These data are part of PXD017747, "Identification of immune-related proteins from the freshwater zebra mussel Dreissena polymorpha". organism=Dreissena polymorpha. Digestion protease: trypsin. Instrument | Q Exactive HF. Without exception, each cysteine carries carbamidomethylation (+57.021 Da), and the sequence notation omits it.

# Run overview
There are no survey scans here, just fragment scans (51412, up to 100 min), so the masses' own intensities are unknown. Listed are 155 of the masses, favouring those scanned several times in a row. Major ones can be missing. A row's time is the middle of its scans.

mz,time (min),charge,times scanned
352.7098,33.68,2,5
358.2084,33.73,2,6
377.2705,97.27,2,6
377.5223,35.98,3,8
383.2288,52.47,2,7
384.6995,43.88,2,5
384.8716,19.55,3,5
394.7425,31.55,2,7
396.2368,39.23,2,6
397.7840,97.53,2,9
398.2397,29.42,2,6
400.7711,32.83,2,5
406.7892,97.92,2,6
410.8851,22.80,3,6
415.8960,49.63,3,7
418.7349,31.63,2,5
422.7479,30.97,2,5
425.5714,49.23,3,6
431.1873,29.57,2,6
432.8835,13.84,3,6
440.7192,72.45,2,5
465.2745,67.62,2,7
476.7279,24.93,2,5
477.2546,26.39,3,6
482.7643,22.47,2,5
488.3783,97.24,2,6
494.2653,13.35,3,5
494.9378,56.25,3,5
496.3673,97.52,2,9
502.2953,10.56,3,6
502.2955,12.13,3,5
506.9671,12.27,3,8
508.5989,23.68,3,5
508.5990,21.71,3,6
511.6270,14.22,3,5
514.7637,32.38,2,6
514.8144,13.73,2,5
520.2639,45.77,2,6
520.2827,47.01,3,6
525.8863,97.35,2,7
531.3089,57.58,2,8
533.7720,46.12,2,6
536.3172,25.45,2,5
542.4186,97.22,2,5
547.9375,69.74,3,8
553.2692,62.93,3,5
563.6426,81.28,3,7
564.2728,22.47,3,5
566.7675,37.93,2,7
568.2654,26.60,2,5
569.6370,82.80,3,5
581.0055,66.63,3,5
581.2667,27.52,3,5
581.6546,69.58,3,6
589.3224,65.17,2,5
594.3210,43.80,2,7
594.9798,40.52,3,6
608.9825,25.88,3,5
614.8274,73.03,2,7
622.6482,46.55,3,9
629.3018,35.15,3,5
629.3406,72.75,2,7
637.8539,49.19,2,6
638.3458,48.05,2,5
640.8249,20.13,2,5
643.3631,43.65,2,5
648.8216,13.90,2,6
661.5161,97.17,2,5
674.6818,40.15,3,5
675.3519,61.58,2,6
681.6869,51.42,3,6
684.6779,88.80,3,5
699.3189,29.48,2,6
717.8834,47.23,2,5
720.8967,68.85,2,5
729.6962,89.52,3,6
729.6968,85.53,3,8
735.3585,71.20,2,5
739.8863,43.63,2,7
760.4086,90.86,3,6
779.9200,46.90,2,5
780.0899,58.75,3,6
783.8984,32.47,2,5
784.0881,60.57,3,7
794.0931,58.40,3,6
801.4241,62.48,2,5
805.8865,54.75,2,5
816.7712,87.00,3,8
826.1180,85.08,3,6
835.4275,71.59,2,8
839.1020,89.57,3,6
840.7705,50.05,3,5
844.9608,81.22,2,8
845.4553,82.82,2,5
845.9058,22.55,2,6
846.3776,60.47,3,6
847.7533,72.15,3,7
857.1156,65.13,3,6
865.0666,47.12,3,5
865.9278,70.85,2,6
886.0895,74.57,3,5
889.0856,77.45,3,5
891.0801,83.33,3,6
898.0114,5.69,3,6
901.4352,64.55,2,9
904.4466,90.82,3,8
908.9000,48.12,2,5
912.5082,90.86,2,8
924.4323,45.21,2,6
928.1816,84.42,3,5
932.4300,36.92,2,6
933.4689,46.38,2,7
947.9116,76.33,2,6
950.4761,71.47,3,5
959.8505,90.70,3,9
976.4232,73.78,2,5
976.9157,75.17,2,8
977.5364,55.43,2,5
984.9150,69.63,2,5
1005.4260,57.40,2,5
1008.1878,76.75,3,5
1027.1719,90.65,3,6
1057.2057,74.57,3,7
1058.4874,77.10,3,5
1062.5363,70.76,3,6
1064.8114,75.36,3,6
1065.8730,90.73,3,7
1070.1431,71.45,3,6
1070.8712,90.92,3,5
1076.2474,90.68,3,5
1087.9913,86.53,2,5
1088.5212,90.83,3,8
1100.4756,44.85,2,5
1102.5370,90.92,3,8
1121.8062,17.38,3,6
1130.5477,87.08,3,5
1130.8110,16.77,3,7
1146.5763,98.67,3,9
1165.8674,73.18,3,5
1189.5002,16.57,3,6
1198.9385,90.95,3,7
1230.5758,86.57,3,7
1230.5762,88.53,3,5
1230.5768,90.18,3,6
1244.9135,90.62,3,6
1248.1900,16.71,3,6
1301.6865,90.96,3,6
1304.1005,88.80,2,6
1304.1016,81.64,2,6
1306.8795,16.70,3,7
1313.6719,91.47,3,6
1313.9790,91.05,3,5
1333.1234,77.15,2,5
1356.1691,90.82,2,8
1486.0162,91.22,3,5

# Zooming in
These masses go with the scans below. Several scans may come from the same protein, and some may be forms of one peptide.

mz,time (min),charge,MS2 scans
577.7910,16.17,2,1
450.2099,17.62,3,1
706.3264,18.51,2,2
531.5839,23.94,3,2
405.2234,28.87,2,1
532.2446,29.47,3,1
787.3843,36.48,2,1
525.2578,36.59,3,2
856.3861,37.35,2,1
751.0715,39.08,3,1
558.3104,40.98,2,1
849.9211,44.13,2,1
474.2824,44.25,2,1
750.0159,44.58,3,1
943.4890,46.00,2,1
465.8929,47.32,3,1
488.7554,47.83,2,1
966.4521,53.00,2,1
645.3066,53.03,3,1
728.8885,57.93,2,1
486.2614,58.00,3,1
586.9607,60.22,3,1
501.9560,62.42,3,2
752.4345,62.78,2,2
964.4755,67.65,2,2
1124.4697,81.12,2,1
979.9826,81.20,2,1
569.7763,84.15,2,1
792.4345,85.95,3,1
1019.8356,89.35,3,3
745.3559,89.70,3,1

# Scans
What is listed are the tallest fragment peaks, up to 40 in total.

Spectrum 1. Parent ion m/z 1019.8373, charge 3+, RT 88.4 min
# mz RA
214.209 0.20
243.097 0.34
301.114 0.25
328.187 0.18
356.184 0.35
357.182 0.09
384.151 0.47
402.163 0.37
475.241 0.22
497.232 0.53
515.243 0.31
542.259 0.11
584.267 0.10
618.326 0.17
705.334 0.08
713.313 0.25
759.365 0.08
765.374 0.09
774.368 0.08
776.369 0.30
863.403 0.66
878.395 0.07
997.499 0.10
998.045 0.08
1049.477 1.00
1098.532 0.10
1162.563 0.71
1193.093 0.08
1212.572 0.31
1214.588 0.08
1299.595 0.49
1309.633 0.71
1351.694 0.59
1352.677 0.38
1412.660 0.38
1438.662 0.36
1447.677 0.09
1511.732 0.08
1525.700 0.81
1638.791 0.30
Peak identities: no ion series assigned
First choice: unassigned

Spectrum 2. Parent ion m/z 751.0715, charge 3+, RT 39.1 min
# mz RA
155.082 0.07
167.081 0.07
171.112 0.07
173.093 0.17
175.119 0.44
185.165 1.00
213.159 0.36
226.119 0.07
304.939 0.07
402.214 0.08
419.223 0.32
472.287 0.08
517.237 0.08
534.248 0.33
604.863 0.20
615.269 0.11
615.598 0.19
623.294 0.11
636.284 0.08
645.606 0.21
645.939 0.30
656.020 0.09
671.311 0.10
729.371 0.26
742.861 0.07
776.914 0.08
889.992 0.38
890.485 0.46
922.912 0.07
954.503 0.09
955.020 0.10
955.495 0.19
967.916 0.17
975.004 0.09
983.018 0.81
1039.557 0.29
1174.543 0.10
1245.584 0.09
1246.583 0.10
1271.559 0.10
Peak identities: 155.082 -> b2-H2O, 173.093 -> b2, 175.119 -> y1, 472.287 -> y4, 604.863 -> y10++, 889.992 -> y16++, 890.485 -> y16++ 13C, 954.503 -> y17++, 983.018 -> y18++, 1039.557 -> y19++
First choice: ATLGEGGLNNDRKPNLQPSIR as its M+1 isotope
Match probability: 90%
From: glutamine--fructose-6-phosphate transaminase (isomerizing) (DPMN_029945, A0A9D4RHL1)

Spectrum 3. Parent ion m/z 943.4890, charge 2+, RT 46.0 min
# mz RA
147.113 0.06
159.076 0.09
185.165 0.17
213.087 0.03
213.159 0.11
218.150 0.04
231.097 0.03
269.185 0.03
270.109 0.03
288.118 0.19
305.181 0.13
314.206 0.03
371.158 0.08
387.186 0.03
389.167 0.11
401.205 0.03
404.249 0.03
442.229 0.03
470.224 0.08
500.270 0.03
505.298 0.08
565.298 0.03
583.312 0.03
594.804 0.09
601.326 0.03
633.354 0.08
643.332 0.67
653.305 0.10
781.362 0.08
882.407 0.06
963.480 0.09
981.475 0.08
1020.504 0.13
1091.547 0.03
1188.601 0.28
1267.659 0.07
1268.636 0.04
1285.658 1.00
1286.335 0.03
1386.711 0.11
Peak identities: 147.113 -> y1, 159.076 -> int(TG), 185.165 -> a2, 213.087 -> int(ET-H2O), 213.159 -> b2, 218.150 -> y2, 231.097 -> int(ET), 270.109 -> int(TGE-H2O), 288.118 -> int(TGE), 305.181 -> y3, 314.206 -> b3, 389.167 -> int(TGET), 401.205 -> int(LTGE), 404.249 -> y4, 500.270 -> b5, 505.298 -> y5, 583.312 -> b6-H2O, 594.804 -> y12++, 601.326 -> b6, 633.354 -> y6, 643.332 -> y13++, 963.480 -> y9, 1020.504 -> y10, 1091.547 -> y11, 1188.601 -> y12, 1267.659 -> y13-H2O, 1268.636 -> y13-NH3, 1285.658 -> y13, 1386.711 -> y14
First choice: VLTGETPPAGCAVQTVSAK
Match probability: 99%
From: Valine--tRNA ligase (DPMN_092184, A0A9D4R1F4)

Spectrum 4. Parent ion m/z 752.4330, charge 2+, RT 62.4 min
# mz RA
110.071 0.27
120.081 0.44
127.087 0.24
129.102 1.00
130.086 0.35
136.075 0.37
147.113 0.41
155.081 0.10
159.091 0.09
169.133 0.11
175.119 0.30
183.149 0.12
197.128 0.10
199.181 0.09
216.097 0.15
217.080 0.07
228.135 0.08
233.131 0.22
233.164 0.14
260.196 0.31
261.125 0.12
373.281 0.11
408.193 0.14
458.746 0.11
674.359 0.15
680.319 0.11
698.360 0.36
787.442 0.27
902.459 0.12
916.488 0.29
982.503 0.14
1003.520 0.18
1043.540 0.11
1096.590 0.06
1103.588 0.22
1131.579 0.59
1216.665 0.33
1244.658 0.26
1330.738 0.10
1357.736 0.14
Peak identities: 120.081 -> F immonium, 129.102 -> y1-H2O, 130.086 -> y1-NH3, 147.113 -> y1, 216.097 -> int(SQ), 217.080 -> int(ES), 260.196 -> y2, 373.281 -> y3, 458.746 -> b8++, 674.359 -> b6, 787.442 -> b7, 916.488 -> b8, 1003.520 -> b9, 1103.588 -> a10, 1131.579 -> b10, 1216.665 -> a11, 1244.658 -> b11, 1357.736 -> b12
First choice: AFRDLALESQILK
Match probability: 99%
From: fumarate hydratase (DPMN_075402, A0A9D4BMM3)

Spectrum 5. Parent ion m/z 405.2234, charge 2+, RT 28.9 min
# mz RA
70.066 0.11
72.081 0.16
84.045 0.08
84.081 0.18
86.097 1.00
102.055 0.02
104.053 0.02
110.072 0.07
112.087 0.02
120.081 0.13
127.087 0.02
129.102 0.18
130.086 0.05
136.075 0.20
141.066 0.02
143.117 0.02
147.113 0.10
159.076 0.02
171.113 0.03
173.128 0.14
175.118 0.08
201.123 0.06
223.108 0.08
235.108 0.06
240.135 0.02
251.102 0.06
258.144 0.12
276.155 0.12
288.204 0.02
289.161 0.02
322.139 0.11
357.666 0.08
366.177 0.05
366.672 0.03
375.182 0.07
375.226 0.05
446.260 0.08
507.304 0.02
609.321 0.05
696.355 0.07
Peak identities: 72.081 -> V immonium, 84.045 -> E-H2O immonium, 84.081 -> K-NH3 immonium, 86.097 -> L/I immonium, 102.055 -> E immonium, 129.102 -> y1-H2O, 130.086 -> y1-NH3, 136.075 -> Y immonium, 143.117 -> int(AV-CO), 147.113 -> y1, 171.113 -> int(AV), 173.128 -> a2, 201.123 -> b2, 223.108 -> int(SY-CO), 235.108 -> int(YA), 251.102 -> int(SY), 258.144 -> y2-H2O, 276.155 -> y2, 322.139 -> int(SYA), 375.226 -> y3, 446.260 -> y4, 609.321 -> y5, 696.355 -> y6
First choice: LSYAVEK
Match probability: 99%
From: Valine--tRNA ligase (DPMN_092184, A0A9D4R1F4)

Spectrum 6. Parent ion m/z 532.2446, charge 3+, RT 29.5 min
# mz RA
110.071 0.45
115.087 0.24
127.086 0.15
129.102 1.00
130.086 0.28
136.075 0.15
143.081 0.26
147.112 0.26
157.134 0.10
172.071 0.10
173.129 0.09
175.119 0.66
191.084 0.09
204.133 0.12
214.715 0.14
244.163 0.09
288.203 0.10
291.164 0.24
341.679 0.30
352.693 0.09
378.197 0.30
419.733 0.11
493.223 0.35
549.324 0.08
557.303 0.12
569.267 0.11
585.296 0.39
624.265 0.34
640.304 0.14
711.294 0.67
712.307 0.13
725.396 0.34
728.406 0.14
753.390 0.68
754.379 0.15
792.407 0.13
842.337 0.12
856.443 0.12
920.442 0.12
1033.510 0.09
Peak identities: 129.102 -> y1-H2O, 130.086 -> y1-NH3, 147.112 -> y1, 204.133 -> y2, 291.164 -> y3, 341.679 -> b6++, 378.197 -> y4, 493.223 -> y5, 557.303 -> a5, 585.296 -> b5, 624.265 -> y6, 711.294 -> y7, 725.396 -> a7, 753.390 -> b7, 842.337 -> y8
First choice: LGREEPAMSMDSSGK
Match probability: 99%
From: Beta'-coat protein (DPMN_161735, A0A9D4IRD0)

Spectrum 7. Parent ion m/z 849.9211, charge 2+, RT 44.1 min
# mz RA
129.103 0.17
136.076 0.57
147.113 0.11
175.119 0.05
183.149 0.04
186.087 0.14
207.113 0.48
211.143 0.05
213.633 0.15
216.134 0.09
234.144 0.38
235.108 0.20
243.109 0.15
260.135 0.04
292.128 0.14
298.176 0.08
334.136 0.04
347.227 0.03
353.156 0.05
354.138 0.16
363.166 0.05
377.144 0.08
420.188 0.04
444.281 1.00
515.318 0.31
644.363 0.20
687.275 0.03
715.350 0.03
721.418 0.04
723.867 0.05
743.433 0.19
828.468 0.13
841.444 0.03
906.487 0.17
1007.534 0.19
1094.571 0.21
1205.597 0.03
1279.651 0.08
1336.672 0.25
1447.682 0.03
Peak identities: 129.103 -> y1-H2O, 136.076 -> Y immonium, 147.113 -> y1, 183.149 -> int(PL-CO), 186.087 -> int(QG), 207.113 -> a2, 211.143 -> int(PL), 216.134 -> y2-H2O, 234.144 -> y2, 235.108 -> b2, 243.109 -> int(QGG), 292.128 -> int(YQ), 298.176 -> int(PLS), 347.227 -> y3, 363.166 -> b3, 420.188 -> b4, 444.281 -> y4, 515.318 -> y5, 644.363 -> y6, 723.867 -> y14-H2O++, 743.433 -> y7, 906.487 -> y8, 1007.534 -> y9, 1094.571 -> y10, 1205.597 -> y11-NH3, 1279.651 -> y12, 1336.672 -> y13, 1447.682 -> b14-H2O
First choice: AYQGGQSTYVEAPLSK
Match probability: 99%
From: Glycosyl hydrolase family 31 C-terminal domain-containing protein (DPMN_094358, A0A9D4L5C8)

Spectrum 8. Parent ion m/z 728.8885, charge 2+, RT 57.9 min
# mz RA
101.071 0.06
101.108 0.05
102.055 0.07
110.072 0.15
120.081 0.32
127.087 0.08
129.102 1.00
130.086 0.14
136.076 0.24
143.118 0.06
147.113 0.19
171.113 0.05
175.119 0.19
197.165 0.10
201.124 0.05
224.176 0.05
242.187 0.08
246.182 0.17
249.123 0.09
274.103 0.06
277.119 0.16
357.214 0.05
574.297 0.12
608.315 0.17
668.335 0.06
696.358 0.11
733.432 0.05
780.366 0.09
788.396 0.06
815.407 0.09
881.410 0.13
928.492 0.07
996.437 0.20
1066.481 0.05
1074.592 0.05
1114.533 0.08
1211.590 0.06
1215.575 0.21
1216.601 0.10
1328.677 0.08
Peak identities: 101.108 -> a1, 102.055 -> E immonium, 120.081 -> F immonium, 129.102 -> y1-H2O, 130.086 -> y1-NH3, 147.113 -> y1, 224.176 -> b2-H2O, 242.187 -> b2, 246.182 -> y2, 274.103 -> int(TGD), 357.214 -> y3-H2O, 696.358 -> y6, 1114.533 -> y10, 1211.590 -> b11, 1215.575 -> y11, 1328.677 -> y12
First choice: KLTGDFVSSFEVK
Match probability: 99%
From: fumarate hydratase (DPMN_075402, A0A9D4BMM3)

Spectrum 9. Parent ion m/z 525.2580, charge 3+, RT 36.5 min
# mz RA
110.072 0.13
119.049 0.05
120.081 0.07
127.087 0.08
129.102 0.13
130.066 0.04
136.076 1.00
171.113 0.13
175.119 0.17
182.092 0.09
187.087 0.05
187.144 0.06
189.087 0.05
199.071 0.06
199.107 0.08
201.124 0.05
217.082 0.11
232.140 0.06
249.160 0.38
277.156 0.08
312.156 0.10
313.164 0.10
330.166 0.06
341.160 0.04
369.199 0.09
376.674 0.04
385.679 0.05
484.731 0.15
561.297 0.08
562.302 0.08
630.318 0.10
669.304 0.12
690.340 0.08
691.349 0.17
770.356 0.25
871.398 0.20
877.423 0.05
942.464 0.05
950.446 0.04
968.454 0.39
Peak identities: 110.072 -> H immonium, 136.076 -> Y immonium, 171.113 -> int(PT-CO), 175.119 -> y1, 189.087 -> int(DT-CO), 199.071 -> int(DT-H2O), 199.107 -> int(PT), 217.082 -> int(DT), 232.140 -> y2, 249.160 -> a2, 277.156 -> b2, 312.156 -> int(LDT-H2O), 330.166 -> int(LDT), 369.199 -> y3, 376.674 -> y7-H2O++, 385.679 -> y7++, 484.731 -> y9++, 669.304 -> y6, 770.356 -> y7, 871.398 -> y8, 950.446 -> y9-H2O, 968.454 -> y9
First choice: YLDTLPTTGNEHGR
Match probability: 99%
From: fumarate hydratase (DPMN_075402, A0A9D4BMM3)

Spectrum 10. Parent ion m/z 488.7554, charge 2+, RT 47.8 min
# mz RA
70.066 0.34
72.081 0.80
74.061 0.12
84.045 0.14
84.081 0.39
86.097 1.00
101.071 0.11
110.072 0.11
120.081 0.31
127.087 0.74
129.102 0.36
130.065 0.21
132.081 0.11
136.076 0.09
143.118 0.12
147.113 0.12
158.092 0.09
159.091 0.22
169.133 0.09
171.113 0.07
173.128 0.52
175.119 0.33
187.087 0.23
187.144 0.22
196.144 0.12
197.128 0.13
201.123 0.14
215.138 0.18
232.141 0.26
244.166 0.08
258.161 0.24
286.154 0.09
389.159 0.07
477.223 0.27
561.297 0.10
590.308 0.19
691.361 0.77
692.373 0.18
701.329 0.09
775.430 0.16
Peak identities: 72.081 -> V immonium, 74.061 -> T immonium, 86.097 -> L/I immonium, 158.092 -> y1-NH3, 159.091 -> W immonium, 175.119 -> y1, 187.144 -> int(TI-CO), 197.128 -> int(TI-H2O), 215.138 -> int(TI), 258.161 -> a2, 286.154 -> b2, 389.159 -> y3-NH3, 477.223 -> y4, 590.308 -> y5, 691.361 -> y6
First choice: VWTIACAR
Match probability: 99%
From: Beta'-coat protein (DPMN_161735, A0A9D4IRD0)

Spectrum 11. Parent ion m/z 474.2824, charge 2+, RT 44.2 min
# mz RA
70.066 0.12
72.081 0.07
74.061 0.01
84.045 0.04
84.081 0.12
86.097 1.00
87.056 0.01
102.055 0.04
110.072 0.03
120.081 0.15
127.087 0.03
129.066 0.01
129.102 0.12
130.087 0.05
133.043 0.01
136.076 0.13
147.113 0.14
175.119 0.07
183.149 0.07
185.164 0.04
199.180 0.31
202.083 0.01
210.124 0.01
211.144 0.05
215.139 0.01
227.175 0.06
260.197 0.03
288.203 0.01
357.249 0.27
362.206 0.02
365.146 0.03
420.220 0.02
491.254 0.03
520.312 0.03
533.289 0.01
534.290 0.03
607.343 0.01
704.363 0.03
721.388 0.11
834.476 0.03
Peak identities: 70.066 -> P immonium, 84.081 -> K-NH3 immonium, 86.097 -> L/I immonium, 87.056 -> N immonium, 129.102 -> y1-H2O, 130.087 -> y1-NH3, 136.076 -> Y immonium, 147.113 -> y1, 183.149 -> int(PI-CO), 199.180 -> a2, 202.083 -> int(NS), 211.144 -> int(PI), 227.175 -> b2, 260.197 -> y2, 357.249 -> y3, 365.146 -> int(NSY), 520.312 -> y4, 607.343 -> y5, 704.363 -> y6-NH3, 721.388 -> y6, 834.476 -> y7
First choice: LLNSYPIK
Match probability: 99%
From: fumarate hydratase (DPMN_075402, A0A9D4BMM3)

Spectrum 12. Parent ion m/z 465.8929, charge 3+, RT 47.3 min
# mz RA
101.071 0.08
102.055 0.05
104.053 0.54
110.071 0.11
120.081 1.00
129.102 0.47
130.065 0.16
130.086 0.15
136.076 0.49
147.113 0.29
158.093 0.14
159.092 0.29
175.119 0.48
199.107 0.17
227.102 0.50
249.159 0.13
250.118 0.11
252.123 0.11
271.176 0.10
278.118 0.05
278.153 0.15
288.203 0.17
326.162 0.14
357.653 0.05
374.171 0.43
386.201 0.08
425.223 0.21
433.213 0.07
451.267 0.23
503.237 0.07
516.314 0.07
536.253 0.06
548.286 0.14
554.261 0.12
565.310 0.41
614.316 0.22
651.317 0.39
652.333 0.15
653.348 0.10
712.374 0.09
Peak identities: 102.055 -> E immonium, 104.053 -> M immonium, 120.081 -> F immonium, 129.102 -> y1-H2O, 130.086 -> y1-NH3, 147.113 -> y1, 199.107 -> b4-NH3++, 278.153 -> y2, 326.162 -> y5++, 374.171 -> int(PEF), 386.201 -> int(KGEA), 425.223 -> y3, 536.253 -> y4-H2O, 554.261 -> y4, 614.316 -> b6, 651.317 -> y5
First choice: LDKGEAMPEFMK
Match probability: 99%
From: fumarate hydratase (DPMN_075402, A0A9D4BMM3)

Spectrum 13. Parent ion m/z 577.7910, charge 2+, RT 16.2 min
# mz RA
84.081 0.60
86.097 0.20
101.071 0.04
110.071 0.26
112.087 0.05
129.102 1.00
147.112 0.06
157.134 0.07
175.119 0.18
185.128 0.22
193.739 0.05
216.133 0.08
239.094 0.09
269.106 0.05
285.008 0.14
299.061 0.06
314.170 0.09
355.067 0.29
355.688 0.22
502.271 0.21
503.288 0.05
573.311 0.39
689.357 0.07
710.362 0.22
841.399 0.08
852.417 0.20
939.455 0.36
Peak identities: 86.097 -> L/I immonium, 101.071 -> Q immonium, 110.071 -> H immonium, 112.087 -> R-NH3 immonium, 157.134 -> a2, 175.119 -> y1, 185.128 -> b2, 269.106 -> int(MH), 314.170 -> b3, 355.688 -> y6++, 502.271 -> y4, 573.311 -> y5, 710.362 -> y6, 841.399 -> y7
First choice: LAEMHAAQQR
Match probability: 99%
From: Phosducin domain-containing protein (DPMN_191013, A0A9D3Y3Y9)

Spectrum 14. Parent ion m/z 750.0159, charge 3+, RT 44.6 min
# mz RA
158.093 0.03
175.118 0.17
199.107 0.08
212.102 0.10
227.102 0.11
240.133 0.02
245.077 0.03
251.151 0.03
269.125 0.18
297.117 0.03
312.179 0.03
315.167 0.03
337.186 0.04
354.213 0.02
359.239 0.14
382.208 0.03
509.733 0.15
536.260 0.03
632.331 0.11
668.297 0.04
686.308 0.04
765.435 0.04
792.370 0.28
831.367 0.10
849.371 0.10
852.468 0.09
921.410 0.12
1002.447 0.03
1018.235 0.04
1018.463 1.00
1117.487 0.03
Peak identities: 158.093 -> y1-NH3, 175.118 -> y1, 199.107 -> int(PE-CO), 212.102 -> int(PN), 227.102 -> int(PE), 269.125 -> int(PNG), 297.117 -> b3-H2O, 359.239 -> y3, 382.208 -> int(PNGI), 509.733 -> y9++, 632.331 -> y6, 668.297 -> b6-H2O, 686.308 -> b6, 792.370 -> y7, 831.367 -> b7-H2O, 849.371 -> b7, 921.410 -> y8, 1018.463 -> y9, 1117.487 -> b10
First choice: EGQKQDYPNGIPECGTDALR
Match probability: 90%
From: Valine--tRNA ligase (DPMN_092184, A0A9D4R1F4)

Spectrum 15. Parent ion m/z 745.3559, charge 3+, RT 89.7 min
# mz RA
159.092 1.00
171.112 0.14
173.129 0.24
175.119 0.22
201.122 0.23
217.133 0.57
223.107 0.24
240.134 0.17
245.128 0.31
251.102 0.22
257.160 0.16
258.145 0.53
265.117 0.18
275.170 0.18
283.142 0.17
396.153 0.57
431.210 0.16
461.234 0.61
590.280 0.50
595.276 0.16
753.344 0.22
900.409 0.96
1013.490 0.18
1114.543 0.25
Peak identities: 159.092 -> W immonium, 217.133 -> int(PF-CO), 223.107 -> a2, 245.128 -> int(PF), 251.102 -> b2, 257.160 -> y2-H2O, 258.145 -> y2-NH3, 265.117 -> int(YT), 275.170 -> y2, 396.153 -> b3-H2O, 431.210 -> int(PFW), 461.234 -> y4, 590.280 -> y5, 753.344 -> y6, 900.409 -> y7, 1013.490 -> y8, 1114.543 -> y9
First choice: YSYLPFWYTLFYEGEQK
Match probability: 99%
From: Glycosyl hydrolase family 31 C-terminal domain-containing protein (DPMN_094358, A0A9D4L5C8)

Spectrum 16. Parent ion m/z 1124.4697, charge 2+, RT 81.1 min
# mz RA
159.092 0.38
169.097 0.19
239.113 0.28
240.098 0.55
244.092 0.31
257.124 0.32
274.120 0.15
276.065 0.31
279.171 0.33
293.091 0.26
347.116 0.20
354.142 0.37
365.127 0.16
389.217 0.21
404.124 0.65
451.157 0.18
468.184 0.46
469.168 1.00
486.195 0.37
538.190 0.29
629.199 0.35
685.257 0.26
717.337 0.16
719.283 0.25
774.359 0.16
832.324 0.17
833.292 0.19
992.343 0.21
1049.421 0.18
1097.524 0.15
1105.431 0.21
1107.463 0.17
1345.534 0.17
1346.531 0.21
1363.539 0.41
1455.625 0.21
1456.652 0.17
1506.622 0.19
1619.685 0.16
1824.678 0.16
Peak identities: 159.092 -> W immonium, 239.113 -> b2-H2O, 240.098 -> b2-NH3, 244.092 -> int(DQ), 257.124 -> b2, 274.120 -> int(CL), 276.065 -> int(DC), 279.171 -> y2, 347.116 -> int(WC), 354.142 -> b3-NH3, 365.127 -> int(CFG), 389.217 -> y3-H2O, 404.124 -> int(CDQ), 468.184 -> b4-H2O, 469.168 -> b4-NH3, 486.195 -> b4, 629.199 -> b5-NH3, 833.292 -> b7-NH3, 992.343 -> b8-H2O, 1105.431 -> b9-H2O, 1363.539 -> b11-NH3, 1455.625 -> y11, 1824.678 -> b14-NH3
First choice: QQNDCFGCLKEWCDQFL
Match probability: 90%
From: Barrier-to-autointegration factor 1 (DPMN_093332, A0A9D4L591)

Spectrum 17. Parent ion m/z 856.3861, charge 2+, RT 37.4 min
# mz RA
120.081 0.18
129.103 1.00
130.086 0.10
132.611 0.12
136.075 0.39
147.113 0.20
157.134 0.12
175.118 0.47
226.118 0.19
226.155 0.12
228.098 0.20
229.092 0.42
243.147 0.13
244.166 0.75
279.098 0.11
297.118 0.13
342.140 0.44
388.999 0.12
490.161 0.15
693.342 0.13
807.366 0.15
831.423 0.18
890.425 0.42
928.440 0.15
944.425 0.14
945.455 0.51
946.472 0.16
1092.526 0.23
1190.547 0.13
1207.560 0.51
Peak identities: 120.081 -> F immonium, 129.103 -> y1-H2O, 130.086 -> y1-NH3, 136.075 -> Y immonium, 147.113 -> y1, 226.155 -> y2-H2O, 228.098 -> b2, 229.092 -> int(NN), 243.147 -> int(NK), 244.166 -> y2, 279.098 -> int(YD), 342.140 -> b3, 831.423 -> y7, 928.440 -> y8-NH3, 945.455 -> y8, 1092.526 -> y9, 1207.560 -> y10
First choice: [Acetyl]-ANNYDFNSEENKPK
Match probability: 99%
From: Son of sevenless (DPMN_095605, A0A9D4R3Z7)

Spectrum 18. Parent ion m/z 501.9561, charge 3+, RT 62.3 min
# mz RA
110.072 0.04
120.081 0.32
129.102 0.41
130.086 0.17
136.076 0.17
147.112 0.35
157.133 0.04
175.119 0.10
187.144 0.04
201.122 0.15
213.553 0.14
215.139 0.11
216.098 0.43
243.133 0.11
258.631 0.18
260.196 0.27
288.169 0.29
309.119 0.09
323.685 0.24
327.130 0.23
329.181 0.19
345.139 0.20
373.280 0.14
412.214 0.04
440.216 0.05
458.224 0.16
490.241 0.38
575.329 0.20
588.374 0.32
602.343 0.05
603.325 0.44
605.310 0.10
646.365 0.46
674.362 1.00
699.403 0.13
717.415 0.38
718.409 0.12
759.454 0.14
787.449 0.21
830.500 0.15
Same neutral mass as scan 4, in a different charge state and at about the same time. Shared peaks include that scan's b6, b7, y1, y2 and y3.
Peak identities: 120.081 -> F immonium, 129.102 -> y1-H2O, 130.086 -> y1-NH3, 147.112 -> y1, 187.144 -> y3++, 215.139 -> int(LE-CO), 216.098 -> int(SQ), 243.133 -> int(LE), 260.196 -> y2, 327.130 -> int(ESQ-H2O), 329.181 -> int(SQI), 345.139 -> int(ESQ), 373.280 -> y3, 458.224 -> int(LESQ), 490.241 -> b4, 575.329 -> a5, 588.374 -> y5, 603.325 -> b5, 646.365 -> a6, 674.362 -> b6, 699.403 -> y6-H2O, 717.415 -> y6, 759.454 -> a7, 787.449 -> b7, 830.500 -> y7
First choice: AFRDLALESQILK
Match probability: 99%
From: fumarate hydratase (DPMN_075402, A0A9D4BMM3)

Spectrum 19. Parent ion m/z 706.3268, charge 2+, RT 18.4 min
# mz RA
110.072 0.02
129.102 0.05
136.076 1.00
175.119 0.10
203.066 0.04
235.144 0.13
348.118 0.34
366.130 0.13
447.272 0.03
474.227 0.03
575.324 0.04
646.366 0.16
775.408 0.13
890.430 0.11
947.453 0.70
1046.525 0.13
Peak identities: 136.076 -> Y immonium, 175.119 -> y1, 348.118 -> b3-H2O, 366.130 -> b3, 474.227 -> y8++, 947.453 -> y8, 1046.525 -> y9
First choice: SYDVPDNGLEFR
Match probability: 65%
Alternative assignments: other 35%
From: Uncharacterized protein (DPMN_125347, A0A9D4GUZ2), if the peptide is right

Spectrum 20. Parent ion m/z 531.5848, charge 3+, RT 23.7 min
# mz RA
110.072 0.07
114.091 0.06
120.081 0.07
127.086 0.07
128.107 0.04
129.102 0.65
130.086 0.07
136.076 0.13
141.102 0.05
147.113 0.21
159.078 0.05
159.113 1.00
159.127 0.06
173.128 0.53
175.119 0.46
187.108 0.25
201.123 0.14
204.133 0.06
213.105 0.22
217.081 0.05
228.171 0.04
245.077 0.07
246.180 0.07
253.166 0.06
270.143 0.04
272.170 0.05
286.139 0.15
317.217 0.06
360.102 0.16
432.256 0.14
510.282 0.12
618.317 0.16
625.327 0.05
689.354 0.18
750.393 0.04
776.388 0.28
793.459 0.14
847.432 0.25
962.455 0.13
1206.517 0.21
Peak identities: 159.078 -> int(AS), 159.113 -> a2, 173.128 -> int(VT-CO), 175.119 -> y1, 187.108 -> b2, 201.123 -> int(VT), 217.081 -> int(DE-CO), 245.077 -> int(DE), 270.143 -> b3-H2O, 360.102 -> int(DED), 432.256 -> y3, 618.317 -> y5, 689.354 -> y6, 776.388 -> y7, 847.432 -> y8, 962.455 -> y9, 1206.517 -> y11
First choice: SVTVDEDASAADKER
Match probability: 99%
From: FGFR1 oncogene partner 2 homolog (DPMN_001201, A0A9D4MI28)

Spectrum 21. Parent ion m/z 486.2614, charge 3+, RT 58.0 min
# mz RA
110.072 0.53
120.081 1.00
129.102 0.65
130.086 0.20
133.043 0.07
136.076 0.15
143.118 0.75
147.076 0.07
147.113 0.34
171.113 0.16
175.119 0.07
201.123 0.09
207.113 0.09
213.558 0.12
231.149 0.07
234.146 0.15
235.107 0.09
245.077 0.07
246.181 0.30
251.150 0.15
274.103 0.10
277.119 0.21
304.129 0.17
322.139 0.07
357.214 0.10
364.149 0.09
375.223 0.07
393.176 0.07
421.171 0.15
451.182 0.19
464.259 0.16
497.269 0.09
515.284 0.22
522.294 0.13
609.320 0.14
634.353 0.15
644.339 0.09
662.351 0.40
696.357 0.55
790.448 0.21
The same neutral mass as scan 8, at another charge and at about the same time. Recurring here: scan 8's y1, y2 and y6.
Peak identities: 120.081 -> F immonium, 129.102 -> y1-H2O, 130.086 -> y1-NH3, 147.113 -> y1, 207.113 -> int(SF-CO), 235.107 -> int(SF), 246.181 -> y2, 274.103 -> int(TGD), 277.119 -> int(FE), 304.129 -> int(SSF-H2O), 322.139 -> int(SSF), 357.214 -> y3-H2O, 364.149 -> int(SFE), 375.223 -> y3, 421.171 -> int(TGDF), 451.182 -> int(SSFE), 497.269 -> b5-H2O, 515.284 -> b5, 522.294 -> y4, 609.320 -> y5, 634.353 -> a6, 644.339 -> b6-H2O, 662.351 -> b6, 696.357 -> y6
First choice: KLTGDFVSSFEVK
Match probability: 99%
From: fumarate hydratase (DPMN_075402, A0A9D4BMM3)

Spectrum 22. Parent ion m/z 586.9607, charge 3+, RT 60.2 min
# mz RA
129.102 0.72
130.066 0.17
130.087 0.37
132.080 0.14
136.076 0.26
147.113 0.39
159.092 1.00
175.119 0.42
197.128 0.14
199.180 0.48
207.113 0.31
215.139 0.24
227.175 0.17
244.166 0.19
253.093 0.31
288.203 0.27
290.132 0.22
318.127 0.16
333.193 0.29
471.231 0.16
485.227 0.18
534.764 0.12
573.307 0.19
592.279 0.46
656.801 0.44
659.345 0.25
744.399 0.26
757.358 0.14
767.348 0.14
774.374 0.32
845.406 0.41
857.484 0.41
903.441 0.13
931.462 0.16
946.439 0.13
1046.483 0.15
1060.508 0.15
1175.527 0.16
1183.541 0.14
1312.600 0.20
Peak identities: 129.102 -> y1-H2O, 130.087 -> y1-NH3, 147.113 -> y1, 159.092 -> W immonium, 253.093 -> b2, 333.193 -> y2, 485.227 -> b8++, 534.764 -> b9++, 592.279 -> b10++, 656.801 -> b11++, 1183.541 -> b10, 1312.600 -> b11
First choice: HDLGRENFVDEIWK as its M+1 isotope
Match probability: 99%
From: Valine--tRNA ligase (DPMN_092184, A0A9D4R1F4)

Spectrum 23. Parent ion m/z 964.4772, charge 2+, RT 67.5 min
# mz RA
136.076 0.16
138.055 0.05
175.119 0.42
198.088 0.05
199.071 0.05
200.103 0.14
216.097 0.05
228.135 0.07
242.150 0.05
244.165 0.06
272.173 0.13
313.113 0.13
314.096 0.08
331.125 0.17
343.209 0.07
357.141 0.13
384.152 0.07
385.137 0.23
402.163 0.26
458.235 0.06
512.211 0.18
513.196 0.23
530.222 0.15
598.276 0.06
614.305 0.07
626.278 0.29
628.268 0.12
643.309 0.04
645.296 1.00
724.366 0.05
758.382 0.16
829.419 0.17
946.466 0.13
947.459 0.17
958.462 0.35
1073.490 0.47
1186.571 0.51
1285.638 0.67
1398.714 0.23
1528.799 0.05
Peak identities: 175.119 -> y1, 198.088 -> b2-H2O, 199.071 -> b2-NH3, 200.103 -> int(AQ), 216.097 -> b2, 242.150 -> int(QI), 313.113 -> b3-H2O, 314.096 -> b3-NH3, 331.125 -> b3, 384.152 -> b4-H2O, 385.137 -> b4-NH3, 402.163 -> b4, 512.211 -> b5-H2O, 513.196 -> b5-NH3, 530.222 -> b5, 626.278 -> b6-NH3, 628.268 -> y6-NH3, 643.309 -> b6, 645.296 -> y6, 724.366 -> b7-H2O, 758.382 -> y7, 829.419 -> y8, 958.462 -> y9, 1073.490 -> y10, 1186.571 -> y11, 1285.638 -> y12, 1398.714 -> y13
First choice: QSDAQIVIDEALPGSNDR
Match probability: 90%
From: K Homology domain-containing protein (DPMN_115879, A0A9D4QTD2)

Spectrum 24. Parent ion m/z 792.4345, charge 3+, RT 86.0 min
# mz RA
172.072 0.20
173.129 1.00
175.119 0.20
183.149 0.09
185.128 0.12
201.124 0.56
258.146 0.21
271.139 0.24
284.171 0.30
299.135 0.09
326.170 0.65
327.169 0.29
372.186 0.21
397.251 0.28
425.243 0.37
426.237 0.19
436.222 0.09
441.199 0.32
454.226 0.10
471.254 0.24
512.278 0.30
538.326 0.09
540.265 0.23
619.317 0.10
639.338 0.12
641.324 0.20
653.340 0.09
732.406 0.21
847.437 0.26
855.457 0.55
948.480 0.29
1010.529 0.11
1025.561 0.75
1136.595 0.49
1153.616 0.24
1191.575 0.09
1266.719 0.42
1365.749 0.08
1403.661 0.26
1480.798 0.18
Peak identities: 172.072 -> int(GN), 173.129 -> a2, 201.124 -> b2, 258.146 -> b3, 271.139 -> int(GNV), 284.171 -> y2, 326.170 -> int(DPL), 372.186 -> b4, 397.251 -> y3, 441.199 -> int(DPLD), 454.226 -> b5-NH3, 471.254 -> b5, 512.278 -> y4, 538.326 -> int(PLDVI), 641.324 -> y5, 855.457 -> y7, 1010.529 -> b10, 1025.561 -> y9, 1136.595 -> y10-NH3, 1153.616 -> y10, 1266.719 -> y11, 1365.749 -> y12, 1480.798 -> y13
First choice: SLGNVVDPLDVIQGITLEDLHK
Match probability: 99%
From: Valine--tRNA ligase (DPMN_092184, A0A9D4R1F4)
Probable second peptide in the scan: ALAYVDTLQPDGWTDIEMALR/3 at m/z 793.39, with 175.119 -> y1, 185.128 -> b2, 732.406 -> y6, 847.437 -> y7, 948.480 -> y8, 1191.575 -> y10, 1403.661 -> y12

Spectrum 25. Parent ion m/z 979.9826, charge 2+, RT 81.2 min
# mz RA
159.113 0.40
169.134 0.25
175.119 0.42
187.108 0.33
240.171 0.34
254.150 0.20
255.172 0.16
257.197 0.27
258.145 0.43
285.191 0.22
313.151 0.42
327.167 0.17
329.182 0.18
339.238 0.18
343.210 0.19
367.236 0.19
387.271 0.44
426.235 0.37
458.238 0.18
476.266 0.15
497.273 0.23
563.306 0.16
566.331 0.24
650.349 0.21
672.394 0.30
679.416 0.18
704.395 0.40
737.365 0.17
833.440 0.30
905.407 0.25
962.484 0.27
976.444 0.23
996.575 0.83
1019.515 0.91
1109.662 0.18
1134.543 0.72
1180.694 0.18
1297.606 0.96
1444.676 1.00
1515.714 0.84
Peak identities: 159.113 -> a2, 175.119 -> y1, 187.108 -> b2, 258.145 -> int(SGL), 313.151 -> b4-H2O, 329.182 -> int(SGLA), 387.271 -> y3, 426.235 -> b5-H2O, 497.273 -> b6-H2O, 704.395 -> y6, 833.440 -> y7, 1019.515 -> y8, 1134.543 -> y9, 1297.606 -> y10, 1444.676 -> y11, 1515.714 -> y12
First choice: SVSGLAFYDWETTDLVR
Match probability: 99%
From: Beta'-coat protein (DPMN_161735, A0A9D4IRD0)

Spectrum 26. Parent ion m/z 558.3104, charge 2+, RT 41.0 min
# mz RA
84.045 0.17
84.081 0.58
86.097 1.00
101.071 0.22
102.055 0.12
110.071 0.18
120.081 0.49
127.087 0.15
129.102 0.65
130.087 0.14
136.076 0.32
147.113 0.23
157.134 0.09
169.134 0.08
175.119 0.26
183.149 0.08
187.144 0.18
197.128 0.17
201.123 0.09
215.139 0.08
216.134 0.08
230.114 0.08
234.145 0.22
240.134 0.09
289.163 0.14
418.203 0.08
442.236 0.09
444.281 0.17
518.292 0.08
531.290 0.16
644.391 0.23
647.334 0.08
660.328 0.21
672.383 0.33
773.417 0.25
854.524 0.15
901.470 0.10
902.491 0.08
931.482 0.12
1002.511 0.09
Peak identities: 84.045 -> E-H2O immonium, 86.097 -> L/I immonium, 101.071 -> Q immonium, 102.055 -> E immonium, 175.119 -> y1, 187.144 -> a2, 197.128 -> b2-H2O, 215.139 -> b2, 289.163 -> y2, 418.203 -> y3, 442.236 -> y7-H2O++, 531.290 -> y4, 660.328 -> y5, 773.417 -> y6, 901.470 -> y7, 1002.511 -> y8
First choice: LTQLEIENR
Match probability: 90%
From: FGFR1 oncogene partner 2 homolog (DPMN_001201, A0A9D4MI28)

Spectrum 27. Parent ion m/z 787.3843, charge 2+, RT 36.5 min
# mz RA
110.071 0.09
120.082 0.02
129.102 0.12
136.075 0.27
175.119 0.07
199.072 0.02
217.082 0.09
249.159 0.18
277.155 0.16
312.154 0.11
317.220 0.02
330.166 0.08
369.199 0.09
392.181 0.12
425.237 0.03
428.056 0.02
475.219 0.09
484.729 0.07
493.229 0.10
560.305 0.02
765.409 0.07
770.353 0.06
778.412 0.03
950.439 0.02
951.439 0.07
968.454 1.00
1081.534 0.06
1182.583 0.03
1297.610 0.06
The same neutral mass as scan 9, at another charge and at about the same time. Recurring here: scan 9's b2, y1, y3, y7, y9 and y9++.
Peak identities: 110.071 -> H immonium, 136.075 -> Y immonium, 175.119 -> y1, 199.072 -> int(DT-H2O), 217.082 -> int(DT), 249.159 -> a2, 277.155 -> b2, 312.154 -> int(LDT-H2O), 330.166 -> int(LDT), 369.199 -> y3, 392.181 -> b3, 475.219 -> b4-H2O, 484.729 -> y9++, 493.229 -> b4, 770.353 -> y7, 950.439 -> y9-H2O, 968.454 -> y9, 1081.534 -> y10, 1182.583 -> y11, 1297.610 -> y12
First choice: YLDTLPTTGNEHGR
Match probability: 99%
From: fumarate hydratase (DPMN_075402, A0A9D4BMM3)

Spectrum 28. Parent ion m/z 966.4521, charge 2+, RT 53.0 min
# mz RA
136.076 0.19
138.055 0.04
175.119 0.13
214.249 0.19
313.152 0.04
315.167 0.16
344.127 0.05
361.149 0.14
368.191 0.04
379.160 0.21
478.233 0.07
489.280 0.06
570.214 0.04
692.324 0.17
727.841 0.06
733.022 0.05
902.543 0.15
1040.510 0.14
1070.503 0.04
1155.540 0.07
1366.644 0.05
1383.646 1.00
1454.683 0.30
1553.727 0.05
Peak identities: 136.076 -> Y immonium, 175.119 -> y1, 315.167 -> int(SQV), 344.127 -> int(PMD), 361.149 -> b3-H2O, 379.160 -> b3, 478.233 -> b4, 489.280 -> y4, 692.324 -> y11++, 727.841 -> y12++, 1040.510 -> y8, 1155.540 -> y9, 1383.646 -> y11, 1454.683 -> y12, 1553.727 -> y13
First choice: YSQVAPMDMYKEVNTR
Match probability: 90%
From: fumarate hydratase (DPMN_075402, A0A9D4BMM3)

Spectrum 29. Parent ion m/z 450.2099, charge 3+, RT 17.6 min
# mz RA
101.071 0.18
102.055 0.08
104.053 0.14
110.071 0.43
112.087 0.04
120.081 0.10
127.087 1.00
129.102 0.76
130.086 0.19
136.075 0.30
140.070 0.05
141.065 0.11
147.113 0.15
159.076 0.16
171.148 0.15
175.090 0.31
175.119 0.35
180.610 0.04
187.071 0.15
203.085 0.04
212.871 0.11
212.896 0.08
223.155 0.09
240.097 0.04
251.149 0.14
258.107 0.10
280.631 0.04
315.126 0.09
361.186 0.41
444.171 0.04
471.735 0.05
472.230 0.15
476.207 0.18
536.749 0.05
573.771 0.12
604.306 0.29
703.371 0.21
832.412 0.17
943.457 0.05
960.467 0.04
Peak identities: 101.071 -> Q immonium, 102.055 -> E immonium, 104.053 -> M immonium, 112.087 -> R-NH3 immonium, 175.090 -> a2, 175.119 -> y1, 203.085 -> b2, 361.186 -> y3, 444.171 -> int(GEQE), 471.735 -> y8-H2O++, 472.230 -> y8-NH3++, 476.207 -> y4, 536.749 -> y9-NH3++, 573.771 -> y10++, 604.306 -> y5, 703.371 -> y6, 832.412 -> y7, 943.457 -> y8-NH3, 960.467 -> y8
First choice: AMGEQEVKDGER
Match probability: 99%
From: Beta'-coat protein (DPMN_161735, A0A9D4IRD0)

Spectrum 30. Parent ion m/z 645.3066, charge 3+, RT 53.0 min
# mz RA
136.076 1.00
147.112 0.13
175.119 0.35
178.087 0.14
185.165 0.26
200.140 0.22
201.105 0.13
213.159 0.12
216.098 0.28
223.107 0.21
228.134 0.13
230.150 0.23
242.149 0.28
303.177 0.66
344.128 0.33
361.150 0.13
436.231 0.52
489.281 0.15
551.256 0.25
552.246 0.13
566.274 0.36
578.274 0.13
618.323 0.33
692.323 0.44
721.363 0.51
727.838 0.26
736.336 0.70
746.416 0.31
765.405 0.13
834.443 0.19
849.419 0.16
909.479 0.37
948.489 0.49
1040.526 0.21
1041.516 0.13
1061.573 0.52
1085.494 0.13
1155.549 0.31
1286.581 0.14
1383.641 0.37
Peak identities: 136.076 -> Y immonium, 175.119 -> y1, 223.107 -> a2, 344.128 -> int(PMD), 361.150 -> b3-H2O, 489.281 -> y4, 552.246 -> int(MYKE), 578.274 -> y9++, 618.323 -> y5, 692.323 -> y11++, 727.838 -> y12++, 746.416 -> y6, 909.479 -> y7, 1040.526 -> y8, 1155.549 -> y9, 1286.581 -> y10, 1383.641 -> y11
First choice: YSQVAPMDMYKEVNTR as its M+2 isotope
Match probability: 99%
From: fumarate hydratase (DPMN_075402, A0A9D4BMM3)

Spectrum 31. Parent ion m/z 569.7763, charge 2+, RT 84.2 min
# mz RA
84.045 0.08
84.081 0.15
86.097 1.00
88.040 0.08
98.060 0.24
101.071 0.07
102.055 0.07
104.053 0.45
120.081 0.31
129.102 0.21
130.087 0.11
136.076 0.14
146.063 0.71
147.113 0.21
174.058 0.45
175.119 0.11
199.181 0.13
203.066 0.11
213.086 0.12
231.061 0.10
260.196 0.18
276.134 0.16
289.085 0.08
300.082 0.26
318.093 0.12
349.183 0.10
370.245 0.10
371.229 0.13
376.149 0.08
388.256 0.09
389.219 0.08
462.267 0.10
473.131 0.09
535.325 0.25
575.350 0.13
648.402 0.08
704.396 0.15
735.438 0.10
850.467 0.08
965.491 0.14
Peak identities: 84.045 -> Q-NH3 immonium, 84.081 -> K-NH3 immonium, 86.097 -> L/I immonium, 88.040 -> D immonium, 101.071 -> Q immonium, 104.053 -> M immonium, 120.081 -> F immonium, 129.102 -> y1-H2O, 130.087 -> y1-NH3, 146.063 -> a1, 147.113 -> y1, 174.058 -> b1, 203.066 -> int(DS), 231.061 -> int(DD), 260.196 -> y2, 276.134 -> int(FQ), 289.085 -> b2, 300.082 -> int(DDS-H2O), 318.093 -> int(DDS), 370.245 -> y3-H2O, 371.229 -> y3-NH3, 388.256 -> y3, 389.219 -> int(LFQ), 473.131 -> b4-H2O, 535.325 -> y4, 648.402 -> y5, 735.438 -> y6, 850.467 -> y7, 965.491 -> y8
First choice: [Acetyl]-MDDSLFQLK
Match probability: 99%
From: Chromatin-modifying protein 1a (DPMN_178117, A0A9D4EBF7)

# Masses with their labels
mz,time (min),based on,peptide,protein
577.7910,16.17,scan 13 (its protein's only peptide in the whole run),LAEMHAAQQR,Phosducin domain-containing protein (A0A9D3Y3Y9) (rests on one peptide)
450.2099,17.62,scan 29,AMGEQEVKDGER,Beta'-coat protein (A0A9D4IRD0)
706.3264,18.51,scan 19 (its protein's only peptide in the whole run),SYDVPDNGLEFR (uncertain),"Uncharacterized protein (A0A9D4GUZ2), if the peptide is right (rests on one peptide)"
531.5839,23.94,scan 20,SVTVDEDASAADKER,FGFR1 oncogene partner 2 homolog (A0A9D4MI28)
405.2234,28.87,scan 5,LSYAVEK,Valine--tRNA ligase (A0A9D4R1F4)
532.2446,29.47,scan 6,LGREEPAMSMDSSGK,Beta'-coat protein (A0A9D4IRD0)
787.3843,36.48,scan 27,YLDTLPTTGNEHGR,fumarate hydratase (A0A9D4BMM3)
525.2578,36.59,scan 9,YLDTLPTTGNEHGR,fumarate hydratase (A0A9D4BMM3)
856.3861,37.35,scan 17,[Acetyl]-ANNYDFNSEENKPK,Son of sevenless (A0A9D4R3Z7)
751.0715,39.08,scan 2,ATLGEGGLNNDRKPNLQPSIR as its M+1 isotope,glutamine--fructose-6-phosphate transaminase (isomerizing) (A0A9D4RHL1)
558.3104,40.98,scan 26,LTQLEIENR,FGFR1 oncogene partner 2 homolog (A0A9D4MI28)
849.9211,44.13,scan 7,AYQGGQSTYVEAPLSK,Glycosyl hydrolase family 31 C-terminal domain-containing protein (A0A9D4L5C8)
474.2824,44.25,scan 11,LLNSYPIK,fumarate hydratase (A0A9D4BMM3)
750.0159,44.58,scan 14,EGQKQDYPNGIPECGTDALR,Valine--tRNA ligase (A0A9D4R1F4)
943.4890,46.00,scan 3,VLTGETPPAGCAVQTVSAK,Valine--tRNA ligase (A0A9D4R1F4)
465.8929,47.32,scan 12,LDKGEAMPEFMK,fumarate hydratase (A0A9D4BMM3)
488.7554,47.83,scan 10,VWTIACAR,Beta'-coat protein (A0A9D4IRD0)
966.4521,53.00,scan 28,YSQVAPMDMYKEVNTR,fumarate hydratase (A0A9D4BMM3)
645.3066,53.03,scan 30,YSQVAPMDMYKEVNTR as its M+2 isotope,fumarate hydratase (A0A9D4BMM3)
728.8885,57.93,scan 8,KLTGDFVSSFEVK,fumarate hydratase (A0A9D4BMM3)
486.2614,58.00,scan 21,KLTGDFVSSFEVK,fumarate hydratase (A0A9D4BMM3)
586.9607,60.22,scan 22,HDLGRENFVDEIWK as its M+1 isotope,Valine--tRNA ligase (A0A9D4R1F4)
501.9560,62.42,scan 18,AFRDLALESQILK,fumarate hydratase (A0A9D4BMM3)
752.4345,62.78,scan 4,AFRDLALESQILK,fumarate hydratase (A0A9D4BMM3)
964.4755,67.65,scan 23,QSDAQIVIDEALPGSNDR,K Homology domain-containing protein (A0A9D4QTD2)
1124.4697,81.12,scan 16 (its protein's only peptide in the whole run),QQNDCFGCLKEWCDQFL,Barrier-to-autointegration factor 1 (A0A9D4L591) (rests on one peptide)
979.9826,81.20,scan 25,SVSGLAFYDWETTDLVR,Beta'-coat protein (A0A9D4IRD0)
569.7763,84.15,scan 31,[Acetyl]-MDDSLFQLK,Chromatin-modifying protein 1a (A0A9D4EBF7)
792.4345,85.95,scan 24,SLGNVVDPLDVIQGITLEDLHK,Valine--tRNA ligase (A0A9D4R1F4)
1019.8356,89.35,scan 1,unknown,-
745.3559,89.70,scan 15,YSYLPFWYTLFYEGEQK,Glycosyl hydrolase family 31 C-terminal domain-containing protein (A0A9D4L5C8)

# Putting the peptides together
- Scans 3, 5, 14, 22 and 24: 5 peptides of Valine--tRNA ligase (DPMN_092184, A0A9D4R1F4). These scans cover residues 202-215, 661-682, 699-718, 786-792 and 961-979 of its 1059 residues.
- Scans 4, 8, 9, 11, 12, 18, 21, 27, 28 and 30: 6 peptides of fumarate hydratase (DPMN_075402, A0A9D4BMM3). These scans cover residues 53-65, 176-191, 282-308, 403-410 and 434-445 of its 571 residues.
- Scans 6, 10, 25 and 29: 4 peptides of Beta'-coat protein (DPMN_161735, A0A9D4IRD0). These scans cover residues 30-37, 55-69, 85-96 and 199-215 of its 314 residues.
- Scans 7 and 15: 2 peptides of Glycosyl hydrolase family 31 C-terminal domain-containing protein (DPMN_094358, A0A9D4L5C8). These scans cover residues 12-28 and 91-106 of its 250 residues.
- Scans 20 and 26: 2 peptides of FGFR1 oncogene partner 2 homolog (DPMN_001201, A0A9D4MI28). These scans cover residues 148-171 of its 237 residues.